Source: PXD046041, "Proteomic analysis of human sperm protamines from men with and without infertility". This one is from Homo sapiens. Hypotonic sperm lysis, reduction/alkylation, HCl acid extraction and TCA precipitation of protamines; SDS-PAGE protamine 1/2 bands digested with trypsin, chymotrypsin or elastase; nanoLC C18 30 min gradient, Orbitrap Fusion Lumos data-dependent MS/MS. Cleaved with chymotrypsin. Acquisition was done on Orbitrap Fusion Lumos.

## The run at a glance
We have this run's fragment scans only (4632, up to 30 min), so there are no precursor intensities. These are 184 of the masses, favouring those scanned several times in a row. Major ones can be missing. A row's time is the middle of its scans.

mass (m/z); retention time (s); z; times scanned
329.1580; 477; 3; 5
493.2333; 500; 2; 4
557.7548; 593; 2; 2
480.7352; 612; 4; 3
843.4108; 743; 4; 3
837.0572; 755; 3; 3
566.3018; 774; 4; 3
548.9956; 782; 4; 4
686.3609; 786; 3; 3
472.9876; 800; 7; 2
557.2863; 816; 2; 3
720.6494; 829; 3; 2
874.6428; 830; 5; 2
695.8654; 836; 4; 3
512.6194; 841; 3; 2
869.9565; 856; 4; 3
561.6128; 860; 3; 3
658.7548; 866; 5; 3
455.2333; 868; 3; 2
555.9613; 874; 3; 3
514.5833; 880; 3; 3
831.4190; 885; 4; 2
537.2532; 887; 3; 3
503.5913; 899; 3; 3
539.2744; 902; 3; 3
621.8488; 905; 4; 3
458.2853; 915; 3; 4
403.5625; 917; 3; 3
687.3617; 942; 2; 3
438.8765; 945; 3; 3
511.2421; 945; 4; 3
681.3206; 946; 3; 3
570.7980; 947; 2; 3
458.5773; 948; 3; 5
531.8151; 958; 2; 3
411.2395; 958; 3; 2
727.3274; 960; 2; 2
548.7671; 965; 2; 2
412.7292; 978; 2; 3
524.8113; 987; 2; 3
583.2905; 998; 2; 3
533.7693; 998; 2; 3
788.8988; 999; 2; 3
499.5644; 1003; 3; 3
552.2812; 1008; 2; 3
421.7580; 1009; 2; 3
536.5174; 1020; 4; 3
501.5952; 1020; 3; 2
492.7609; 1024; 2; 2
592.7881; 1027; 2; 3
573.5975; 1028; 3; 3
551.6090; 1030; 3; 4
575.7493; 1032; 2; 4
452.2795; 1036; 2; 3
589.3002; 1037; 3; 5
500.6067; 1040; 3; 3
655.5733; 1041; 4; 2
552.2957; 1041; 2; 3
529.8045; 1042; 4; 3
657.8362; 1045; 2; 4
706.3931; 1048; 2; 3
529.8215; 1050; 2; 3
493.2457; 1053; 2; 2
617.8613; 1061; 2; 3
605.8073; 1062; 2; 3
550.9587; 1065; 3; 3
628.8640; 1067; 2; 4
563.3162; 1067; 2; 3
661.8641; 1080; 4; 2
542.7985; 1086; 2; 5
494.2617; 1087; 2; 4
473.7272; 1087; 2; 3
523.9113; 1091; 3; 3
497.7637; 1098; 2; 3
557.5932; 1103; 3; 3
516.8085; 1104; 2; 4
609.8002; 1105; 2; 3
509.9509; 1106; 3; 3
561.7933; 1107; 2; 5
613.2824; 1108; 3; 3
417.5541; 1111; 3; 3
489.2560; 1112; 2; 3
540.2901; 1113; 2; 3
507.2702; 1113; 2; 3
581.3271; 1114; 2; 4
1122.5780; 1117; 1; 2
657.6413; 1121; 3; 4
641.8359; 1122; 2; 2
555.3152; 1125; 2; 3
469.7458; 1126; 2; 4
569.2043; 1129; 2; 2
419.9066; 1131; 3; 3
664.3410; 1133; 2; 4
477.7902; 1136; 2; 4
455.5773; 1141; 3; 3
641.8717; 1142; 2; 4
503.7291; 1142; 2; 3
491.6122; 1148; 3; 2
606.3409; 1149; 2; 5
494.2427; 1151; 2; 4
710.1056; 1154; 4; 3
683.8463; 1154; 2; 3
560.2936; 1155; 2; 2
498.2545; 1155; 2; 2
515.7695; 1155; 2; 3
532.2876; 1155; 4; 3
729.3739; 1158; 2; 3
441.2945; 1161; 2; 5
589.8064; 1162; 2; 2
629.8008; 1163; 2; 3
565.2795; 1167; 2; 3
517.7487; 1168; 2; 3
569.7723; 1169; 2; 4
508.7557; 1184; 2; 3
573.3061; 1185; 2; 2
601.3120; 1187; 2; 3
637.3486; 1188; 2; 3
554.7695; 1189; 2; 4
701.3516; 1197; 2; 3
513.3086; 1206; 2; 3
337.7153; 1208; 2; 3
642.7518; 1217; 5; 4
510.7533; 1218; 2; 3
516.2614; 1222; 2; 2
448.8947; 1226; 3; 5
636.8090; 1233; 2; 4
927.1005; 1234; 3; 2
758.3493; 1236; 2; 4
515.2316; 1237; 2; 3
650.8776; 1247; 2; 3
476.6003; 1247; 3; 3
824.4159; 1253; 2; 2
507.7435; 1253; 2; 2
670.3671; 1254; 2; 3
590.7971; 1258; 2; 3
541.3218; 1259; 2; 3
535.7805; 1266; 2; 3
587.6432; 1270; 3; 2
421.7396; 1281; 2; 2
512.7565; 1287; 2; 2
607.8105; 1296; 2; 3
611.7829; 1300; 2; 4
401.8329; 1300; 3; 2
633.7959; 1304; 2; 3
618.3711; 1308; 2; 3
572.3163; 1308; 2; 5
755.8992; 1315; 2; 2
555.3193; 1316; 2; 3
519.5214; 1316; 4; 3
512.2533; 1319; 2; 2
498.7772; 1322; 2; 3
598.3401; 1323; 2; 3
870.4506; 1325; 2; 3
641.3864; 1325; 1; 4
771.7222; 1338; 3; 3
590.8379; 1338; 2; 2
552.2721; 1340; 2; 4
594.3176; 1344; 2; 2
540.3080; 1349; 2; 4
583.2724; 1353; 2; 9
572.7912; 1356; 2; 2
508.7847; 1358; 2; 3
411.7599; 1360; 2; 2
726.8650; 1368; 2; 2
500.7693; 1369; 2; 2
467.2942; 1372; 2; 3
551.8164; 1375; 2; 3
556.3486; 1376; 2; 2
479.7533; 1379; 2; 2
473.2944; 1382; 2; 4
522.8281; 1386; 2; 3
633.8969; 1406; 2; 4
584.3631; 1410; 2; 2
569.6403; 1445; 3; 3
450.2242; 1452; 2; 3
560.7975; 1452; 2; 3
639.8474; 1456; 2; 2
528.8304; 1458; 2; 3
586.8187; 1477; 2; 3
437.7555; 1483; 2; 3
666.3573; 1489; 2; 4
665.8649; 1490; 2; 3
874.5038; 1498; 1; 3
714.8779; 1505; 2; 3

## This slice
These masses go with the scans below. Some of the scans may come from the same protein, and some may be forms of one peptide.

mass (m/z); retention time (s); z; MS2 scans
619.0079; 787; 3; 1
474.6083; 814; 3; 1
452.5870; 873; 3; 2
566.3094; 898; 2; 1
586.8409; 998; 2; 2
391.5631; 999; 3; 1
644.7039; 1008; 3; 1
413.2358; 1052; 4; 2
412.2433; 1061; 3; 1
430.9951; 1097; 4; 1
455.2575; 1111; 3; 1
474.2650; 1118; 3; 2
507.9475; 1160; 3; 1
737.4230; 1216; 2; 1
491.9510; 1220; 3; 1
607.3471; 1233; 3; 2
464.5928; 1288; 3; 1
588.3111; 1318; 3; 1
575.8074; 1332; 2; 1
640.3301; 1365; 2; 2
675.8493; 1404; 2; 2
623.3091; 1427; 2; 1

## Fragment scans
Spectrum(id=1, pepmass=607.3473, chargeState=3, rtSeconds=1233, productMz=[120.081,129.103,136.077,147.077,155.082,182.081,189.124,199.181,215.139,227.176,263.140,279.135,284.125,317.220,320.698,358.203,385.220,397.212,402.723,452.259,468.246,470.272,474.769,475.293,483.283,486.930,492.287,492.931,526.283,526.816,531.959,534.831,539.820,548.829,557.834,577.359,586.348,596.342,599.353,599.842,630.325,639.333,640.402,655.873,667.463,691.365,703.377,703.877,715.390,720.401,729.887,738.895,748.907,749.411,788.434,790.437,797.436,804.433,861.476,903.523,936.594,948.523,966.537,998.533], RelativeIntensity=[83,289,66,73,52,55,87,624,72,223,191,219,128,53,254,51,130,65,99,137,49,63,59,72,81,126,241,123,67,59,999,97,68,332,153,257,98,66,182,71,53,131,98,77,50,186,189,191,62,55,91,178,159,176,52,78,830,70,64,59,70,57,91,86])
Rank 1: LLPGELAKHAVSEGTKAV - 0.99
Source protein: Histone H2B type 1-A (H2BC1, Q96A08) (or a close relative)
Peak labels:
| m/z | ion |
|---|---|
| 189.12 | y2 |
| 199.18 | a2 |
| 227.18 | b2 |
| 284.13 | PGE internal |
| 317.22 | y3 |
| 397.21 | LPGE internal |
| 468.25 | PGELA internal |
| 475.29 | y5 |
| 492.29 | b5-H2O |
| 531.96 | y16+++ |
| 596.34 | PGELAK internal |
| 655.87 | y13++ |
| 691.37 | y7 |
| 720.40 | y14++ |
| 748.91 | y15++ |
| 749.41 | y15++ isotope |
| 788.43 | y16-H2O++ |
| 790.44 | y8 |
| 797.44 | y16++ |
| 861.48 | y9 |
| 998.53 | y10 |

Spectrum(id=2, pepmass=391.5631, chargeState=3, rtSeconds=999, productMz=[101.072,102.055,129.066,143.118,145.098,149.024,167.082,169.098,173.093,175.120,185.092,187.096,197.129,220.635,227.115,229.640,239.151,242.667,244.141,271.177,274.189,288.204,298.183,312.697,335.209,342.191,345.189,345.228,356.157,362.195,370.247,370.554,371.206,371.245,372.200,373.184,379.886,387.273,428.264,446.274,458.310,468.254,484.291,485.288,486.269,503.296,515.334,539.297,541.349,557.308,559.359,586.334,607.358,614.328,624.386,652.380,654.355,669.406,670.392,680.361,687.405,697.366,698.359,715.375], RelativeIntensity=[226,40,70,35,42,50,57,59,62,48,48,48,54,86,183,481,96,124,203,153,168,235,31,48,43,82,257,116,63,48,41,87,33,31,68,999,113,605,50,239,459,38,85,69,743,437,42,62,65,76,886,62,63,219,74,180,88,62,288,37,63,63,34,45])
Rank 1: SREIQTAVRL - 0.99
Source protein: Histone H2B type 1-A (H2BC1, Q96A08) (or a close relative)
Peak labels:
| m/z | ion |
|---|---|
| 101.07 | imm Q |
| 102.06 | imm E |
| 145.10 | TA-CO internal |
| 173.09 | TA internal |
| 187.10 | b3++ |
| 227.12 | b2-NH3 |
| 244.14 | b2 |
| 271.18 | y2-NH3 |
| 288.20 | y2 |
| 335.21 | y6-H2O++ |
| 345.19 | a3 |
| 356.16 | b3-NH3 |
| 370.25 | y3-NH3 |
| 373.18 | b3 |
| 387.27 | y3 |
| 428.26 | TAVR internal |
| 458.31 | y4 |
| 468.25 | b4-H2O |
| 486.27 | b4 |
| 541.35 | y5-H2O |
| 559.36 | y5 |
| 586.33 | a5 |
| 614.33 | b5 |
| 669.41 | y6-H2O |
| 670.39 | y6-NH3 |
| 697.37 | b6-H2O |
| 715.38 | b6 |

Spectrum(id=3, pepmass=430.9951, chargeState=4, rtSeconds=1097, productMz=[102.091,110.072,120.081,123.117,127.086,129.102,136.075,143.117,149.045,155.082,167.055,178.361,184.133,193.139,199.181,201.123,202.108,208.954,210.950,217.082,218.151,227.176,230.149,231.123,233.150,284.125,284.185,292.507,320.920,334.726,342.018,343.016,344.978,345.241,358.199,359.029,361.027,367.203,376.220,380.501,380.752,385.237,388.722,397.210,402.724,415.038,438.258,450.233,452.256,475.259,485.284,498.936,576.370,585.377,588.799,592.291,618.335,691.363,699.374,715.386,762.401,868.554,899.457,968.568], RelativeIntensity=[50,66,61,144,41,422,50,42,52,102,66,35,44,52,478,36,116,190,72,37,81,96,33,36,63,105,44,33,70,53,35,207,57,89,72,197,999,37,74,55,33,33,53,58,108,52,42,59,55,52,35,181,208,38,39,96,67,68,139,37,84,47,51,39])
Compared with scan 1, this peptide measures about 99.07 Da lighter. Shared peaks include scan 1's b2. Shifted by that mass: scan 1's y3 to 218.15 (y2 here), y5 to 376.22 (y4 here), y7 to 592.29 (y6 here), y8 to 691.36 (y7 here), y9 to 762.40 (y8 here).
Rank 1: LLPGELAKHAVSEGTKA - 0.99
Source protein: Histone H2B type 1-A (H2BC1, Q96A08) (or a close relative)
Peak labels:
| m/z | ion |
|---|---|
| 110.07 | imm H |
| 199.18 | a2 |
| 201.12 | y2-NH3 |
| 218.15 | y2 |
| 227.18 | b2 |
| 284.13 | PGE internal |
| 376.22 | y4 |
| 397.21 | LPGE internal |
| 402.72 | y16++++ |
| 450.23 | y9++ |
| 498.94 | y15+++ |
| 592.29 | y6 |
| 691.36 | y7 |
| 699.37 | y14++ |
| 762.40 | y8 |
| 899.46 | y9 |

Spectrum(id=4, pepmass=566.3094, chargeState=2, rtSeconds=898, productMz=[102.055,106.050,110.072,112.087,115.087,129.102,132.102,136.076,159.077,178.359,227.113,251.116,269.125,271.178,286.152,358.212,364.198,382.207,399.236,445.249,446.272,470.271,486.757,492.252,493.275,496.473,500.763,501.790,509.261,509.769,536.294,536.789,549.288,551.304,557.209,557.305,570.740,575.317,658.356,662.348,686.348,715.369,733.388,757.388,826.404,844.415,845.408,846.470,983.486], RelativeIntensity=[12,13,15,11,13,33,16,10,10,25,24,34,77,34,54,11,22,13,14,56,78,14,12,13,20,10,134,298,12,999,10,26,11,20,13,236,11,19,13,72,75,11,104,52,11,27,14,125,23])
Rank 1: ERIASEASRL - 0.99
Source protein: Histone H2B type 1-A (H2BC1, Q96A08) (or a close relative)
Peak labels:
| m/z | ion |
|---|---|
| 102.06 | a1 |
| 112.09 | imm R-NH3 |
| 132.10 | y1 |
| 159.08 | AS internal |
| 269.13 | b2-NH3 |
| 271.18 | y2-NH3 |
| 286.15 | b2 |
| 358.21 | y3-NH3 |
| 382.21 | b3-NH3 |
| 399.24 | b3 |
| 446.27 | y4 |
| 470.27 | b4 |
| 492.25 | b9-NH3++ |
| 493.28 | y9-NH3++ |
| 500.76 | b9++ |
| 501.79 | y9++ |
| 557.31 | b5 |
| 575.32 | y5 |
| 658.36 | a6 |
| 662.35 | y6 |
| 686.35 | b6 |
| 715.37 | y7-H2O |
| 733.39 | y7 |
| 757.39 | b7 |
| 826.40 | b8-H2O |
| 844.42 | b8 |
| 846.47 | y8 |
| 983.49 | b9-NH3 |

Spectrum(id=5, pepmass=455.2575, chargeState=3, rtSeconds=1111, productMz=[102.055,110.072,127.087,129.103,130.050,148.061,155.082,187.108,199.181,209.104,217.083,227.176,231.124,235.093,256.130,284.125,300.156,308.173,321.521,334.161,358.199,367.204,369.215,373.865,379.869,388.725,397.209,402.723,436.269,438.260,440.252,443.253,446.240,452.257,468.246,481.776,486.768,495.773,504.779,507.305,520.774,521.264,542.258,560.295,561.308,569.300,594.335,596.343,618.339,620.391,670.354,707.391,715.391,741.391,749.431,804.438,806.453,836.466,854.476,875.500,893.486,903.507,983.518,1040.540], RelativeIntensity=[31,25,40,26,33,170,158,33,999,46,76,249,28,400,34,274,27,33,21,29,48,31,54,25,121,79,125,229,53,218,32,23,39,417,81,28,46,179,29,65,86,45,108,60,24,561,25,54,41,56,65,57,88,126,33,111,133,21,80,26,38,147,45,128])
Compared with scan 3, the neutral mass is about 357.20 Da lighter. Recurring here: scan 3's b2. Moved by the same mass, divided by the ion's charge: that scan's y6 to 235.09 (y2 here), y7 to 334.16 (y3 here), y9 to 542.26 (y5 here), y14++ to 520.77 (y10++ here), y15+++ to 379.87 (y11+++ here).
Rank 1: LLPGELAKHAVSE - 0.99
Source protein: Histone H2B type 1-A (H2BC1, Q96A08) (or a close relative)
Peak labels:
| m/z | ion |
|---|---|
| 102.06 | imm E |
| 110.07 | imm H |
| 127.09 | PG-CO internal |
| 130.05 | y1-H2O |
| 148.06 | y1 |
| 155.08 | PG internal |
| 187.11 | VS internal |
| 199.18 | a2 |
| 209.10 | HA internal |
| 217.08 | y2-H2O |
| 227.18 | b2 |
| 235.09 | y2 |
| 284.13 | PGE internal |
| 300.16 | GEL internal |
| 308.17 | HAV internal |
| 334.16 | y3 |
| 379.87 | y11+++ |
| 397.21 | LPGE internal |
| 436.27 | KHAV internal |
| 468.25 | PGELA internal |
| 520.77 | y10++ |
| 542.26 | y5 |
| 560.30 | y11-H2O++ |
| 569.30 | y11++ |
| 596.34 | PGELAK internal |
| 670.35 | y6 |
| 741.39 | y7 |
| 836.47 | y8-H2O |
| 854.48 | y8 |
| 983.52 | y9 |
| 1040.54 | y10 |

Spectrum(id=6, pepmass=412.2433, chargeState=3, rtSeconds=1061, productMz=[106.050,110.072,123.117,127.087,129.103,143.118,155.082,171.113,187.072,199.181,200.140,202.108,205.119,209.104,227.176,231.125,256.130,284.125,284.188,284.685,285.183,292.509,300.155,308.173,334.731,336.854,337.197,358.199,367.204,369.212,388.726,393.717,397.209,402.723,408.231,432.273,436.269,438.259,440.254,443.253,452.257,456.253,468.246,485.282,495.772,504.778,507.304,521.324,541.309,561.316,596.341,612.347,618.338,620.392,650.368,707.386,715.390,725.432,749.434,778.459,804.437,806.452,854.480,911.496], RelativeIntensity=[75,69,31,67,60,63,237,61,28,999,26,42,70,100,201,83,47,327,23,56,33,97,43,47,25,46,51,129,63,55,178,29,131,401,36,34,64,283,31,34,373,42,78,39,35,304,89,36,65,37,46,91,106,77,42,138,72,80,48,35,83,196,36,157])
Relative to scan 5, this peptide measures about 129.04 Da lighter. Recurring here: scan 5's b2. Moved by the same mass: scan 5's y2 to 106.05 (y1 here), y3 to 205.12 (y2 here), y6 to 541.31 (y5 here), y7 to 612.35 (y6 here), y8 to 725.43 (y7 here).
Rank 1: LLPGELAKHAVS - 0.99
Source protein: Histone H2B type 1-A (H2BC1, Q96A08) (or a close relative)
Peak labels:
| m/z | ion |
|---|---|
| 106.05 | y1 |
| 110.07 | imm H |
| 199.18 | a2 |
| 205.12 | y2 |
| 227.18 | b2 |
| 284.13 | PGE internal |
| 300.16 | GEL internal |
| 308.17 | HAV internal |
| 336.85 | y10+++ |
| 337.20 | AKH internal |
| 397.21 | LPGE internal |
| 436.27 | KHAV internal |
| 456.25 | y9++ |
| 468.25 | PGELA internal |
| 495.77 | y10-H2O++ |
| 504.78 | y10++ |
| 541.31 | y5 |
| 561.32 | y11++ |
| 596.34 | PGELAK internal |
| 612.35 | y6 |
| 725.43 | y7 |
| 854.48 | y8 |
| 911.50 | y9 |

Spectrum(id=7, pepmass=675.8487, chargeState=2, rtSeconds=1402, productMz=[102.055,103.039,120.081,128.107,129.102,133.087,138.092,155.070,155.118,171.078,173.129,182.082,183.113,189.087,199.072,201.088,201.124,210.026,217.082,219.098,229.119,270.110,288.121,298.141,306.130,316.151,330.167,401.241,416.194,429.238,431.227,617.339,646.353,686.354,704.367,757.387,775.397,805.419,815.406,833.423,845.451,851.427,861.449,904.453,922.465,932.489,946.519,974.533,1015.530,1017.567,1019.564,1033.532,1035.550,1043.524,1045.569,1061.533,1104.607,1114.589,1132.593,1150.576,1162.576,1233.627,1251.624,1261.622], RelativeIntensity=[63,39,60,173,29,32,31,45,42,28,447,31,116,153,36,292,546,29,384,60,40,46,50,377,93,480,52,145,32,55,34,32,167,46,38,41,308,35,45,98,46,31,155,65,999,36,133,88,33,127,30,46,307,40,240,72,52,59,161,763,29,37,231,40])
Rank 1: VTDIFERIASEA - 0.99
Source protein: Histone H2B type 1-A (H2BC1, Q96A08)
Peak labels:
| m/z | ion |
|---|---|
| 102.06 | imm E |
| 120.08 | imm F |
| 173.13 | a2 |
| 183.11 | b2-H2O |
| 189.09 | TD-CO internal |
| 199.07 | TD-H2O internal |
| 201.09 | y2-H2O |
| 201.12 | b2 |
| 217.08 | TD internal |
| 219.10 | y2 |
| 229.12 | DI internal |
| 288.12 | y3-H2O |
| 298.14 | b3-H2O |
| 306.13 | y3 |
| 316.15 | b3 |
| 330.17 | TDI internal |
| 401.24 | a4 |
| 429.24 | b4 |
| 431.23 | b7++ |
| 646.35 | y6 |
| 757.39 | y7-H2O |
| 775.40 | y7 |
| 861.45 | b7 |
| 904.45 | y8-H2O |
| 922.47 | y8 |
| 974.53 | b8 |
| 1035.55 | y9 |
| 1045.57 | b9 |
| 1104.61 | a10 |
| 1114.59 | b10-H2O |
| 1132.59 | b10 |
| 1150.58 | y10 |
| 1251.62 | y11 |

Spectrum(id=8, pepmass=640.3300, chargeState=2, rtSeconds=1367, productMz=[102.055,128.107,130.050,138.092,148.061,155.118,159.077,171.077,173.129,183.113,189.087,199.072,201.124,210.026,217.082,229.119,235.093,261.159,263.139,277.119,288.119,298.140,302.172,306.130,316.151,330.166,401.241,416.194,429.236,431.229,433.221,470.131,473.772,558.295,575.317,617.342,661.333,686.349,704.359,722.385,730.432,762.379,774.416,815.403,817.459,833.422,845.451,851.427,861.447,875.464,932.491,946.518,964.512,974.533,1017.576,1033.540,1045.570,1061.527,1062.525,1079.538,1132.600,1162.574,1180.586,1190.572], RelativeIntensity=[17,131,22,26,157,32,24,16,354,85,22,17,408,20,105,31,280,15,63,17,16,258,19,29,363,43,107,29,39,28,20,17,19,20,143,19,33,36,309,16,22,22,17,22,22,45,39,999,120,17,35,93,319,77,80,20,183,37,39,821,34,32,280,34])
Against scan 7, this peptide measures about 71.04 Da lighter. Shared peaks include scan 7's b2, b3, b4, b7, b7++, b8, b9 and b10. Shifted by that mass: that scan's y2 to 148.06 (y1 here), y3 to 235.09 (y2 here), y6 to 575.32 (y5 here), y7 to 704.36 (y6 here), y8 to 851.43 (y7 here).
Rank 1: VTDIFERIASE - 0.99
Source protein: Histone H2B type 1-A (H2BC1, Q96A08)
Peak labels:
| m/z | ion |
|---|---|
| 102.06 | imm E |
| 130.05 | y1-H2O |
| 148.06 | y1 |
| 159.08 | AS internal |
| 173.13 | a2 |
| 183.11 | b2-H2O |
| 201.12 | b2 |
| 217.08 | y2-H2O |
| 229.12 | DI internal |
| 235.09 | y2 |
| 261.16 | IF internal |
| 277.12 | FE internal |
| 288.12 | y3-H2O |
| 298.14 | b3-H2O |
| 306.13 | y3 |
| 316.15 | b3 |
| 330.17 | TDI internal |
| 401.24 | a4 |
| 429.24 | b4 |
| 431.23 | b7++ |
| 433.22 | FER internal |
| 558.30 | b5-H2O |
| 575.32 | y5 |
| 686.35 | y6-H2O |
| 704.36 | y6 |
| 833.42 | y7-H2O |
| 851.43 | y7 |
| 861.45 | b7 |
| 964.51 | y8 |
| 974.53 | b8 |
| 1017.58 | a9 |
| 1045.57 | b9 |
| 1061.53 | y9-H2O |
| 1062.53 | y9-H2O isotope |
| 1079.54 | y9 |
| 1132.60 | b10 |
| 1162.57 | y10-H2O |
| 1180.59 | y10 |

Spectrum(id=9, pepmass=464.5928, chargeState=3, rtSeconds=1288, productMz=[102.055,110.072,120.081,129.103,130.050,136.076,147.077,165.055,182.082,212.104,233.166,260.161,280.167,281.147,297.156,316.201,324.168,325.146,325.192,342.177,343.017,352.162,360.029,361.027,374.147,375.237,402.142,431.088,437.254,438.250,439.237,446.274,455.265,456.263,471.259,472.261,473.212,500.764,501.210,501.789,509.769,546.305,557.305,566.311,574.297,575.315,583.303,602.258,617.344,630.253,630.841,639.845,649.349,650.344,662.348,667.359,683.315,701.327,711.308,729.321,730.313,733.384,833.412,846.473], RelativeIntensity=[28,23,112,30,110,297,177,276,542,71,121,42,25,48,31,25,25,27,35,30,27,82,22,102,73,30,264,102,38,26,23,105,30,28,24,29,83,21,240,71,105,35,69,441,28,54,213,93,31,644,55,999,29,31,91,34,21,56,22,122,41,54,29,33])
Compared with scan 4, the neutral mass is about 260.15 Da heavier. The peaks in common include scan 4's y4, y5, y6, y7, y8 and y9++. Shifted by that mass, divided by the ion's charge: scan 4's b2 to 546.31 (b4 here), b9++ to 630.84 (b11++ here).
Rank 1: IFERIASEASRL - 0.99
Source protein: Histone H2B type 1-A (H2BC1, Q96A08) (or a close relative)
Peak labels:
| m/z | ion |
|---|---|
| 102.06 | imm E |
| 120.08 | imm F |
| 233.17 | a2 |
| 375.24 | y3 |
| 446.27 | y4 |
| 500.76 | b9-NH3++ |
| 501.79 | y9++ |
| 546.31 | b4 |
| 557.31 | y5-H2O |
| 566.31 | y10++ |
| 575.32 | y5 |
| 630.84 | b11++ |
| 639.85 | y11++ |
| 662.35 | y6 |
| 733.38 | y7 |
| 846.47 | y8 |

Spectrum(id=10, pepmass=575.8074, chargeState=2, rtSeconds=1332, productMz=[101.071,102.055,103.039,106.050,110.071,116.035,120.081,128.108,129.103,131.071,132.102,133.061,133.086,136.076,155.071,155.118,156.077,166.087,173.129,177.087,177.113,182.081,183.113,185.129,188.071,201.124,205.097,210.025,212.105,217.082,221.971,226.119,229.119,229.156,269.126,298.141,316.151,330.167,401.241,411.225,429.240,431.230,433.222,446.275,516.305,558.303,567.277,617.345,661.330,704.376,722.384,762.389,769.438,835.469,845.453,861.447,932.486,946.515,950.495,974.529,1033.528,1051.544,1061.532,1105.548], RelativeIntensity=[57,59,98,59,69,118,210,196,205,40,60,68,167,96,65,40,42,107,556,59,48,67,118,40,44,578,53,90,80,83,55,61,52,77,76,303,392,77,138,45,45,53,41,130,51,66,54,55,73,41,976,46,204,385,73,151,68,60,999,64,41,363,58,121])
Compared with scan 8, this peptide measures about 129.05 Da lighter. The peaks in common include that scan's b2, b3, b4, b7, b7++ and b8. Moved by the same mass: that scan's y2 to 106.05 (y1 here), y3 to 177.09 (y2 here), y5 to 446.28 (y4 here), y7 to 722.38 (y6 here), y8 to 835.47 (y7 here).
Rank 1: VTDIFERIAS - 0.99
Source protein: Histone H2B type 1-A (H2BC1, Q96A08)
Peak labels:
| m/z | ion |
|---|---|
| 102.06 | imm E |
| 106.05 | y1 |
| 120.08 | imm F |
| 173.13 | a2 |
| 177.09 | y2 |
| 183.11 | b2-H2O |
| 185.13 | IA internal |
| 201.12 | b2 |
| 217.08 | TD internal |
| 229.12 | DI internal |
| 298.14 | b3-H2O |
| 316.15 | b3 |
| 330.17 | TDI internal |
| 401.24 | a4 |
| 411.23 | b4-H2O |
| 429.24 | b4 |
| 431.23 | b7++ |
| 433.22 | FER internal |
| 446.28 | y4 |
| 704.38 | y6-H2O |
| 722.38 | y6 |
| 835.47 | y7 |
| 861.45 | b7 |
| 932.49 | y8-H2O |
| 950.50 | y8 |
| 974.53 | b8 |
| 1033.53 | y9-H2O |
| 1051.54 | y9 |

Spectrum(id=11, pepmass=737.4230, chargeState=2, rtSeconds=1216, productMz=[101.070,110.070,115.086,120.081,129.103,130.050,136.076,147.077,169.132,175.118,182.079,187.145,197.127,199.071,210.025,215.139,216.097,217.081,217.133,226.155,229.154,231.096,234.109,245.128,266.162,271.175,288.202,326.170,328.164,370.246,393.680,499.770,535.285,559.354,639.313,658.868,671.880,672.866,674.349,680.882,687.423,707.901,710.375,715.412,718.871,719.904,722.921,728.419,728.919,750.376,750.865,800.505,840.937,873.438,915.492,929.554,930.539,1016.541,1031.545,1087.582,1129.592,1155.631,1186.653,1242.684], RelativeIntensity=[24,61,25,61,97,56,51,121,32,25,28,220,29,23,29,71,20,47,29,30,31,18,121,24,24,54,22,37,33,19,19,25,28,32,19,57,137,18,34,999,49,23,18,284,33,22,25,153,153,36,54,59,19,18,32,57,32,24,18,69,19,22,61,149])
Compared with scan 2, this peptide measures about 301.16 Da heavier. Recurring here: that scan's y2 and y5. Shifted by that mass: that scan's b3 to 674.35 (b6 here), b5 to 915.49 (b8 here), b6 to 1016.54 (b9 here).
Rank 1: TISSREIQTAVRL - 0.98
Source protein: Histone H2B type 1-A (H2BC1, Q96A08)
Peak labels:
| m/z | ion |
|---|---|
| 101.07 | imm Q |
| 187.15 | a2 |
| 197.13 | b2-H2O |
| 215.14 | b2 |
| 271.18 | y2-NH3 |
| 288.20 | y2 |
| 370.25 | y3-NH3 |
| 499.77 | b9-H2O++ |
| 535.29 | b10-H2O++ |
| 559.35 | y5 |
| 671.88 | b12++ |
| 674.35 | b6 |
| 687.42 | y6 |
| 728.42 | prec-H2O++ |
| 728.92 | prec-NH3++ |
| 800.51 | y7 |
| 915.49 | b8 |
| 929.55 | y8 |
| 1016.54 | b9 |
| 1087.58 | b10 |
| 1155.63 | y10-NH3 |
| 1186.65 | b11 |
| 1242.68 | y11-NH3 |

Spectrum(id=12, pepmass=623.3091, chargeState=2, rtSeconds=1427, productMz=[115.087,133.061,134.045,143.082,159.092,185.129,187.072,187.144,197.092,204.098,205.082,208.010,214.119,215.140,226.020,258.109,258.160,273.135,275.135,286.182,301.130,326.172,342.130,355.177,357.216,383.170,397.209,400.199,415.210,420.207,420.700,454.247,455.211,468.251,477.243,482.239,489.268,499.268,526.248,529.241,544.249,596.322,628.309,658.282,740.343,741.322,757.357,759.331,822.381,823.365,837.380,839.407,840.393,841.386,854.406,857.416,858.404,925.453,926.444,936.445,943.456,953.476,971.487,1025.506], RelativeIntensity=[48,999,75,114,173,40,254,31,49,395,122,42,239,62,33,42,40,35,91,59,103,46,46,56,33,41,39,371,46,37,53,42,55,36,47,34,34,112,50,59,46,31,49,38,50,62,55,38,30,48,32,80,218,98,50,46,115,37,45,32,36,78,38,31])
Rank 1: TRGRNPM(ox)NVAN - 0.99
Source protein: Zinc finger protein 717 (ZNF717, Q9BY31)
Peak labels:
| m/z | ion |
|---|---|
| 133.06 | y1 |
| 187.07 | y2-NH3 |
| 204.10 | y2 |
| 258.16 | b2 |
| 415.21 | b7++ |
| 925.45 | b8-H2O |
| 943.46 | b8 |
| 1025.51 | b9-NH3 |

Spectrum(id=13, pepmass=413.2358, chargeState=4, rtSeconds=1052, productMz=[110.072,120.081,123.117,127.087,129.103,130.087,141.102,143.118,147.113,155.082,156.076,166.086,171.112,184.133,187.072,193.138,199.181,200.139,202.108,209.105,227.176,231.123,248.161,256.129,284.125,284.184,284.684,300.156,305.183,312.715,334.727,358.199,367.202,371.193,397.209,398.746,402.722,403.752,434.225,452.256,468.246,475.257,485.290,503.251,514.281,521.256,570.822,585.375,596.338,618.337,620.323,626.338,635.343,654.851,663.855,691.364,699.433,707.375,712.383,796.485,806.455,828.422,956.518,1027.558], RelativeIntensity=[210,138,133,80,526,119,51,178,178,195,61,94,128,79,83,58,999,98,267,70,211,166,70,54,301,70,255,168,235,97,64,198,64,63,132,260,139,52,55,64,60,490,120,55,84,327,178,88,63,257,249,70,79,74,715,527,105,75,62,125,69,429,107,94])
Against scan 3, the neutral mass is about 71.04 Da lighter. Shared peaks include scan 3's b2. Shifted by that mass: scan 3's y2 to 147.11 (y1 here), y4 to 305.18 (y3 here), y6 to 521.26 (y5 here), y7 to 620.32 (y6 here), y8 to 691.36 (y7 here).
Rank 1: LLPGELAKHAVSEGTK - 0.99
Source protein: Histone H2B type 1-A (H2BC1, Q96A08) (or a close relative)
Peak labels:
| m/z | ion |
|---|---|
| 110.07 | imm H |
| 127.09 | PG-CO internal |
| 129.10 | y1-H2O |
| 130.09 | y1-NH3 |
| 143.12 | AV-CO internal |
| 147.11 | y1 |
| 155.08 | PG internal |
| 171.11 | AV internal |
| 187.07 | GE internal |
| 199.18 | a2 |
| 200.14 | AK internal |
| 209.11 | y4-NH3++ |
| 227.18 | b2 |
| 248.16 | y2 |
| 284.13 | PGE internal |
| 300.16 | GEL internal |
| 305.18 | y3 |
| 371.19 | GELA internal |
| 397.21 | LPGE internal |
| 434.23 | y4 |
| 468.25 | PGELA internal |
| 475.26 | y14+++ |
| 503.25 | y5-H2O |
| 514.28 | y10++ |
| 521.26 | y5 |
| 570.82 | y11++ |
| 596.34 | PGELAK internal |
| 620.32 | y6 |
| 626.34 | y12-H2O++ |
| 635.34 | y12++ |
| 654.85 | y13-H2O++ |
| 663.86 | y13++ |
| 691.36 | y7 |
| 712.38 | y14++ |
| 828.42 | y8 |
| 956.52 | y9 |
| 1027.56 | y10 |

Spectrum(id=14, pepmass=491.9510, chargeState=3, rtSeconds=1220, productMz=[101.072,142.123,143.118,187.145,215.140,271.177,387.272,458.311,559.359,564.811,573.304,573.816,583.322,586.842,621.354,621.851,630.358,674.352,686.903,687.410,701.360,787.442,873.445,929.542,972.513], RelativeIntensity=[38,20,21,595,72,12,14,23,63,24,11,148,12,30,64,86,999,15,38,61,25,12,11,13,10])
Same neutral mass as scan 11, at another charge and at about the same time. Recurring here: scan 11's b2, b6, y5, y6 and y8.
Rank 1: TISSREIQTAVRL - 0.98
Source protein: Histone H2B type 1-A (H2BC1, Q96A08)
Peak labels:
| m/z | ion |
|---|---|
| 101.07 | imm Q |
| 187.15 | a2 |
| 215.14 | b2 |
| 271.18 | y2-NH3 |
| 387.27 | y3 |
| 458.31 | y4 |
| 559.36 | y5 |
| 586.84 | y10++ |
| 621.35 | y11-H2O++ |
| 621.85 | y11-NH3++ |
| 630.36 | y11++ |
| 674.35 | b6 |
| 686.90 | y12++ |
| 687.41 | y6 |
| 787.44 | b7 |
| 929.54 | y8 |

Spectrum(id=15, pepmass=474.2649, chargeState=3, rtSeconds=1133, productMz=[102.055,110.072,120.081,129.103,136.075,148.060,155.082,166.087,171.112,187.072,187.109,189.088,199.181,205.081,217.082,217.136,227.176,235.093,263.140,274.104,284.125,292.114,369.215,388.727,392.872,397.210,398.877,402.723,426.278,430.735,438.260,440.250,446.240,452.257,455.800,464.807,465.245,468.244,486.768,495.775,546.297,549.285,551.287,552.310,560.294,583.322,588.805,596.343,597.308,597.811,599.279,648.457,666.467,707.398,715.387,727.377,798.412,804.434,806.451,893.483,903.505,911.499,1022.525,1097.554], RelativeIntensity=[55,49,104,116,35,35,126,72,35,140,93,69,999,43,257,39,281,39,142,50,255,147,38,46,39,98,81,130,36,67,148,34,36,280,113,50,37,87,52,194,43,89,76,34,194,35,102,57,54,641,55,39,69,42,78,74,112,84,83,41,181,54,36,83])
Compared with scan 5, this peptide measures about 57.02 Da heavier. Shared peaks include that scan's b2. Moved by the same mass: scan 5's y1 to 205.08 (y2 here), y2 to 292.11 (y3 here), y5 to 599.28 (y6 here), y6 to 727.38 (y7 here), y7 to 798.41 (y8 here).
Rank 1: LLPGELAKHAVSEG - 0.99
Source protein: Histone H2B type 1-A (H2BC1, Q96A08) (or a close relative)
Peak labels:
| m/z | ion |
|---|---|
| 102.06 | imm E |
| 110.07 | imm H |
| 155.08 | PG internal |
| 171.11 | AV internal |
| 187.07 | y2-H2O |
| 187.11 | VS internal |
| 189.09 | SE-CO internal |
| 199.18 | a2 |
| 205.08 | y2 |
| 217.08 | SE internal |
| 227.18 | b2 |
| 274.10 | y3-H2O |
| 284.13 | PGE internal |
| 292.11 | y3 |
| 397.21 | LPGE internal |
| 398.88 | y12+++ |
| 468.24 | PGELA internal |
| 549.29 | y11++ |
| 588.81 | y12-H2O++ |
| 596.34 | PGELAK internal |
| 597.81 | y12++ |
| 599.28 | y6 |
| 727.38 | y7 |
| 798.41 | y8 |
| 893.48 | y9-H2O |
| 911.50 | y9 |
| 1022.53 | y10-H2O |
| 1097.55 | y11 |

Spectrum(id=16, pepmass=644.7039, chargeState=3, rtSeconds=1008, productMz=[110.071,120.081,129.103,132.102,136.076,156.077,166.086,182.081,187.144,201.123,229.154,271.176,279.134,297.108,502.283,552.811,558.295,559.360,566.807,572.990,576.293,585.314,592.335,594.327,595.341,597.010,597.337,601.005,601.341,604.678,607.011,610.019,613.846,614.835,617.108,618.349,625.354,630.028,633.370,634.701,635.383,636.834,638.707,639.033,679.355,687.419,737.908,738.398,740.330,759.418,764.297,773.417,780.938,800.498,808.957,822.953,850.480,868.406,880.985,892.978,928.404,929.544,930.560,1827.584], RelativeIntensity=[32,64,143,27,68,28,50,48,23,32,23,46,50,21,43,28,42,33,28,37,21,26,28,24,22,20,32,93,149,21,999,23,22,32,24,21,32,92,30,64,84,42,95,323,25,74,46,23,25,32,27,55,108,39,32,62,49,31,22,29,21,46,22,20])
Compared with scan 11, the neutral mass is about 458.26 Da heavier. The peaks in common include scan 11's y5, y6, y7 and y8.
Rank 1: SKRSTISSREIQTAVRL - 0.99
Source protein: Histone H2B type 1-A (H2BC1, Q96A08)
Peak labels:
| m/z | ion |
|---|---|
| 132.10 | y1 |
| 271.18 | y2-NH3 |
| 502.28 | b9++ |
| 558.30 | b10-NH3++ |
| 559.36 | y5 |
| 566.81 | b10++ |
| 614.84 | b11-NH3++ |
| 638.71 | prec-H2O+++ |
| 639.03 | prec-NH3+++ |
| 687.42 | y6 |
| 737.91 | b13++ |
| 773.42 | b14++ |
| 780.94 | y14++ |
| 800.50 | y7 |
| 822.95 | b15++ |
| 850.48 | y15-NH3++ |
| 929.54 | y8 |

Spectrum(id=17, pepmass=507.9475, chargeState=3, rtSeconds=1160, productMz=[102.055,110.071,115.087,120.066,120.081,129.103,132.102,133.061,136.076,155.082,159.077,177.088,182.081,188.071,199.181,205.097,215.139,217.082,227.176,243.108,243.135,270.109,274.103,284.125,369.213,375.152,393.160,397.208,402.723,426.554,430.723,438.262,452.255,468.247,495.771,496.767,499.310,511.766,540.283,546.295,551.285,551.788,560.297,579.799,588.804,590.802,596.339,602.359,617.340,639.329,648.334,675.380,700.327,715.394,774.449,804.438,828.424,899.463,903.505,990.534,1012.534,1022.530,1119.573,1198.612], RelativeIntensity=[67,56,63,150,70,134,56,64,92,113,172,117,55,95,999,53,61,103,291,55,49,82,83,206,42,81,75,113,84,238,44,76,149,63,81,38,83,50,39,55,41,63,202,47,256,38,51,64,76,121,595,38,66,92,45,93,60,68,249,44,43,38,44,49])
Compared with scan 15, this peptide measures about 101.05 Da heavier. Recurring here: that scan's b2. Shifted by that mass: scan 15's y3 to 393.16 (y4 here), y6 to 700.33 (y7 here), y7 to 828.42 (y8 here), y8 to 899.46 (y9 here), y11 to 1198.61 (y12 here).
Rank 1: LLPGELAKHAVSEGT - 0.99
Source protein: Histone H2B type 1-A (H2BC1, Q96A08) (or a close relative)
Peak labels:
| m/z | ion |
|---|---|
| 102.06 | y1-H2O |
| 110.07 | imm H |
| 120.07 | y1 |
| 155.08 | PG internal |
| 159.08 | y2-H2O |
| 177.09 | y2 |
| 199.18 | a2 |
| 215.14 | EL-CO internal |
| 217.08 | SE internal |
| 227.18 | b2 |
| 243.14 | EL internal |
| 274.10 | SEG internal |
| 284.13 | PGE internal |
| 375.15 | y4-H2O |
| 393.16 | y4 |
| 397.21 | LPGE internal |
| 468.25 | PGELA internal |
| 590.80 | y12-H2O++ |
| 596.34 | PGELAK internal |
| 639.33 | y13-H2O++ |
| 648.33 | y13++ |
| 700.33 | y7 |
| 828.42 | y8 |
| 899.46 | y9 |
| 1198.61 | y12 |

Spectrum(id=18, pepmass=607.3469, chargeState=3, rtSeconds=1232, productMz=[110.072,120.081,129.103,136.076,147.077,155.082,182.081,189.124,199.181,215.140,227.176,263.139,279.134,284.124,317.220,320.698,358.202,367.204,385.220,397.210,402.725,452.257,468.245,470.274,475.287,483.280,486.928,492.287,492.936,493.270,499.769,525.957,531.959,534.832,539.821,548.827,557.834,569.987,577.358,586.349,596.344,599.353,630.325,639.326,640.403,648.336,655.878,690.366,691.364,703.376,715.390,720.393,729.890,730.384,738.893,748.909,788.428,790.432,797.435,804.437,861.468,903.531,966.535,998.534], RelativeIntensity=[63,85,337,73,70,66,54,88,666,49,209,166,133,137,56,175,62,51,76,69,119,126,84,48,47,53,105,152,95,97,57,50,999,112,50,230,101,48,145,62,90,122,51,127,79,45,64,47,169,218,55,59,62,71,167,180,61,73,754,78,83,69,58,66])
The same precursor as scan 1 and at about the same time. The peaks in common include that scan's y8, y9, y10, y13++, y14++, y15++, y16++ and y16+++.
Rank 1: LLPGELAKHAVSEGTKAV - 0.99
Source protein: Histone H2B type 1-A (H2BC1, Q96A08) (or a close relative)
Peak labels:
| m/z | ion |
|---|---|
| 110.07 | imm H |
| 189.12 | y2 |
| 199.18 | a2 |
| 227.18 | b2 |
| 284.12 | PGE internal |
| 317.22 | y3 |
| 397.21 | LPGE internal |
| 468.25 | PGELA internal |
| 475.29 | y5 |
| 492.29 | b5-H2O |
| 499.77 | y10++ |
| 531.96 | y16+++ |
| 596.34 | PGELAK internal |
| 655.88 | y13++ |
| 691.36 | y7 |
| 720.39 | y14++ |
| 748.91 | y15++ |
| 788.43 | y16-H2O++ |
| 790.43 | y8 |
| 797.44 | y16++ |
| 861.47 | y9 |
| 998.53 | y10 |

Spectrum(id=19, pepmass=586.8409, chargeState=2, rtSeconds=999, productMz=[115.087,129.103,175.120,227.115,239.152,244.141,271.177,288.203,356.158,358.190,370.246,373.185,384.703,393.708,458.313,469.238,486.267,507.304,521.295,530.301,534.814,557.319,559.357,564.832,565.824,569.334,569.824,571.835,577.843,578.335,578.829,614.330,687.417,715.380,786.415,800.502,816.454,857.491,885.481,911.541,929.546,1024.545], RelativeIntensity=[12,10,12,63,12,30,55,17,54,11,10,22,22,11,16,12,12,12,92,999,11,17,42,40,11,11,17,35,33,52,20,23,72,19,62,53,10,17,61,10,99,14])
Same neutral mass as scan 2, in a different charge state and at about the same time. Shared peaks include scan 2's b2, b3, b4, b5, b6, y2, y4 and y5.
Rank 1: SREIQTAVRL - 0.99
Source protein: Histone H2B type 1-A (H2BC1, Q96A08) (or a close relative)
Peak labels:
| m/z | ion |
|---|---|
| 227.12 | b2-NH3 |
| 244.14 | b2 |
| 271.18 | y2-NH3 |
| 288.20 | y2 |
| 356.16 | b3-NH3 |
| 358.19 | b6++ |
| 370.25 | y3-NH3 |
| 373.19 | b3 |
| 384.70 | b7-H2O++ |
| 393.71 | b7++ |
| 458.31 | y4 |
| 469.24 | b4-NH3 |
| 486.27 | b4 |
| 521.30 | b9++ |
| 534.81 | y9-NH3++ |
| 559.36 | y5 |
| 577.84 | prec-H2O++ |
| 578.34 | prec-NH3++ |
| 614.33 | b5 |
| 687.42 | y6 |
| 715.38 | b6 |
| 786.42 | b7 |
| 800.50 | y7 |
| 857.49 | a8 |
| 885.48 | b8 |
| 911.54 | y8-H2O |
| 929.55 | y8 |
| 1024.55 | b9-NH3 |

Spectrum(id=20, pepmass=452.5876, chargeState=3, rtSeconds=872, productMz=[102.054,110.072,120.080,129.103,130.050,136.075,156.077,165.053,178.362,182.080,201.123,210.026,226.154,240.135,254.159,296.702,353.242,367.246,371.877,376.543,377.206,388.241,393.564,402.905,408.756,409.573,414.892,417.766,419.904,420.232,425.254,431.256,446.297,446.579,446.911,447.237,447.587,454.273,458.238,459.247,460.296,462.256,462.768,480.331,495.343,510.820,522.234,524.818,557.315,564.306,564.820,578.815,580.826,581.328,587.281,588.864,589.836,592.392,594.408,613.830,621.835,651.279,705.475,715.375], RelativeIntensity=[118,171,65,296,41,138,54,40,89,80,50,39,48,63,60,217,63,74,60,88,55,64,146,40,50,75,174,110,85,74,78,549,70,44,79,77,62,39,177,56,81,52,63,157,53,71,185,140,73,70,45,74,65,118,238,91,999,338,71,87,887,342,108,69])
Rank 1: LPRLPKEARM(ox)E - 0.99
Source protein: Sperm microtubule inner protein 6 (SPMIP6, Q8NCR6)
Peak labels:
| m/z | ion |
|---|---|
| 102.05 | imm E |
| 130.05 | y1-H2O |
| 353.24 | b6++ |
| 367.25 | b3 |
| 408.76 | b7-H2O++ |
| 414.89 | y10+++ |
| 417.77 | b7++ |
| 431.26 | prec-CH4SO+++ |
| 446.58 | prec-H2O+++ |
| 446.91 | prec-NH3+++ |
| 458.24 | y4-CH4SO |
| 480.33 | b4 |
| 495.34 | RLPK internal |
| 522.23 | y4 |
| 564.31 | y9-H2O++ |
| 587.28 | y5-CH4SO |
| 589.84 | y10-CH4SO++ |
| 592.39 | PRLPK internal |
| 621.84 | y10++ |
| 651.28 | y5 |
| 705.48 | b6 |
| 715.38 | y6-CH4SO |

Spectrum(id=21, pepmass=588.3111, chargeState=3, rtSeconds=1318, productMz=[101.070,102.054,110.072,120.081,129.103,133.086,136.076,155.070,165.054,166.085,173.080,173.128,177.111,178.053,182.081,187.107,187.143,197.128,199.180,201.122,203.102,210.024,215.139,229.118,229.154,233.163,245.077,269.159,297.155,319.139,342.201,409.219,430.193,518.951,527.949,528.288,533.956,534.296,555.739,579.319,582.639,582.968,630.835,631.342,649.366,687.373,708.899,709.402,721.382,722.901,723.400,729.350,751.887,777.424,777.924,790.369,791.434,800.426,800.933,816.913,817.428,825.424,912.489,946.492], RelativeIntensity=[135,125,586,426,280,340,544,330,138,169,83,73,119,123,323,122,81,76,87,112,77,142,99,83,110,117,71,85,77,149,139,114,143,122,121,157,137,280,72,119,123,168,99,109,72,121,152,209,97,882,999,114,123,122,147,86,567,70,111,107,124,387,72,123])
Compared with scan 9, this peptide measures about 371.15 Da heavier. Recurring here: that scan's b11++. Moved by the same mass, divided by the ion's charge: scan 9's y4 to 817.43 (y7 here), y10++ to 751.89 (y13++ here), y11++ to 825.42 (y14++ here).
Rank 1: IFERIASEASRLAHY - 0.99
Source protein: Histone H2B type 1-A (H2BC1, Q96A08) (or a close relative)
Peak labels:
| m/z | ion |
|---|---|
| 102.05 | imm E |
| 110.07 | imm H |
| 120.08 | imm F |
| 136.08 | imm Y |
| 182.08 | y1 |
| 233.16 | a2 |
| 319.14 | y2 |
| 409.22 | y7++ |
| 528.29 | b4-H2O |
| 582.64 | prec-NH3+++ |
| 630.84 | b11++ |
| 631.34 | b11++ isotope |
| 687.37 | b12++ |
| 722.90 | b13++ |
| 723.40 | b13++ isotope |
| 751.89 | y13++ |
| 791.43 | b14++ |
| 800.43 | b7-NH3 |
| 816.91 | y14-NH3++ |
| 817.43 | y7 |
| 825.42 | y14++ |
| 946.49 | b8 |

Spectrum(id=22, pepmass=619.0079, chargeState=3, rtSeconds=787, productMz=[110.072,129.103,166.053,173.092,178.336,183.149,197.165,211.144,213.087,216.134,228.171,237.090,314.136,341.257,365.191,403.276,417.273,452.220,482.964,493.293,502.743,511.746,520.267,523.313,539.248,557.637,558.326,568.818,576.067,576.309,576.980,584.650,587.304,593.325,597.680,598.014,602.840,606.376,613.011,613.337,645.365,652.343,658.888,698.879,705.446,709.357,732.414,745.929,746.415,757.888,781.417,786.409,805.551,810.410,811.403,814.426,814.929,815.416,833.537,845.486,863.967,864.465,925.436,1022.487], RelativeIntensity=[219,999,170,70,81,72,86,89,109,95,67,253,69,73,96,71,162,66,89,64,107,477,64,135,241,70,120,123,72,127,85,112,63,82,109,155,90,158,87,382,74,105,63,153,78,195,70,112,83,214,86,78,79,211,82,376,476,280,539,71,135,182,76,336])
Rank 1: KVLKQVHPDTGISSKAM(ox) - 0.99
Source protein: Histone H2B type 1-A (H2BC1, Q96A08) (or a close relative)
Peak labels:
| m/z | ion |
|---|---|
| 110.07 | imm H |
| 166.05 | y1 |
| 173.09 | y2-CH4SO |
| 211.14 | b2-NH3 |
| 213.09 | PD internal |
| 216.13 | SK internal |
| 228.17 | b2 |
| 237.09 | y2 |
| 314.14 | PDT internal |
| 341.26 | b3 |
| 365.19 | y3 |
| 417.27 | b7++ |
| 452.22 | y4 |
| 493.29 | KQVH internal |
| 502.74 | y10-H2O++ |
| 511.75 | y10++ |
| 523.31 | b9++ |
| 539.25 | y5 |
| 576.31 | y16+++ |
| 597.68 | prec-CH4SO+++ |
| 598.01 | prec-CH4SO+++ isotope |
| 613.01 | prec-H2O+++ |
| 613.34 | prec-NH3+++ |
| 652.34 | y6 |
| 658.89 | b12++ |
| 709.36 | y7 |
| 745.93 | b14++ |
| 757.89 | y14++ |
| 810.41 | y8 |
| 814.43 | y15++ |
| 814.93 | y15++ isotope |
| 833.54 | b7 |
| 845.49 | b16++ |
| 863.97 | y16++ |
| 864.47 | y16++ isotope |
| 925.44 | y9 |
| 1022.49 | y10 |

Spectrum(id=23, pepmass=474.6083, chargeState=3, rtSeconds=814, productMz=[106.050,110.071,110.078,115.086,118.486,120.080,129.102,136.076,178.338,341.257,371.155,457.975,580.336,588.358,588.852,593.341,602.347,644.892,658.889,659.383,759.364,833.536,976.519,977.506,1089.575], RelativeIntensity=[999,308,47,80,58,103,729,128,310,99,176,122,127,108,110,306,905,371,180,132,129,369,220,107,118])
Compared with scan 22, this peptide measures about 433.20 Da lighter. The peaks in common include scan 22's b3, b7 and b12++. Shifted by that mass: that scan's y5 to 106.05 (y1 here).
Rank 1: KVLKQVHPDTGIS - 0.90
Source protein: Histone H2B type 1-A (H2BC1, Q96A08) (or a close relative)
Peak labels:
| m/z | ion |
|---|---|
| 106.05 | y1 |
| 110.07 | imm H |
| 341.26 | b3 |
| 371.16 | PDTG internal |
| 593.34 | b11-H2O++ |
| 602.35 | b11++ |
| 658.89 | b12++ |
| 833.54 | b7 |

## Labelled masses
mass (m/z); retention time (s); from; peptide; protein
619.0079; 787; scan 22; KVLKQVHPDTGISSKAM(ox); H2BC1 (or a close relative)
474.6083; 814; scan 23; KVLKQVHPDTGIS; H2BC1 (or a close relative)
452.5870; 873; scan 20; LPRLPKEARM(ox)E; SPMIP6
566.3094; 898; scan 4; ERIASEASRL; H2BC1 (or a close relative)
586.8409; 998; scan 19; SREIQTAVRL; H2BC1 (or a close relative)
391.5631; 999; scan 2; SREIQTAVRL; H2BC1 (or a close relative)
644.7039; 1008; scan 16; SKRSTISSREIQTAVRL; H2BC1
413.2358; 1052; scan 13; LLPGELAKHAVSEGTK; H2BC1 (or a close relative)
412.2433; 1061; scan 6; LLPGELAKHAVS; H2BC1 (or a close relative)
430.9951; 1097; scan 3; LLPGELAKHAVSEGTKA; H2BC1 (or a close relative)
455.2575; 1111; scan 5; LLPGELAKHAVSE; H2BC1 (or a close relative)
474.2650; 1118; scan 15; LLPGELAKHAVSEG; H2BC1 (or a close relative)
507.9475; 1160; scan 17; LLPGELAKHAVSEGT; H2BC1 (or a close relative)
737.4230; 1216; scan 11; TISSREIQTAVRL; H2BC1
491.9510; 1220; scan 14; TISSREIQTAVRL; H2BC1
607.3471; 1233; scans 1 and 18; LLPGELAKHAVSEGTKAV; H2BC1 (or a close relative)
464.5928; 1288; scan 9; IFERIASEASRL; H2BC1 (or a close relative)
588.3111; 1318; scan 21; IFERIASEASRLAHY; H2BC1 (or a close relative)
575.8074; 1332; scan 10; VTDIFERIAS; H2BC1
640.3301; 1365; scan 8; VTDIFERIASE; H2BC1
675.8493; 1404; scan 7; VTDIFERIASEA; H2BC1
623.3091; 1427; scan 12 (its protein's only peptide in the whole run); TRGRNPM(ox)NVAN; ZNF717 (rests on one peptide)

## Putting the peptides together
- Scans 1, 2, 3, 4, 5, 6, 7, 8, 9, 10, 11, 13, 14, 15, 16, 17, 18, 19, 21, 22 and 23: 18 peptides of Histone H2B type 1-A (H2BC1, Q96A08). These scans cover residues 45-61 and 68-120 of its 127 residues. 13 of the peptides could also come from a close relative.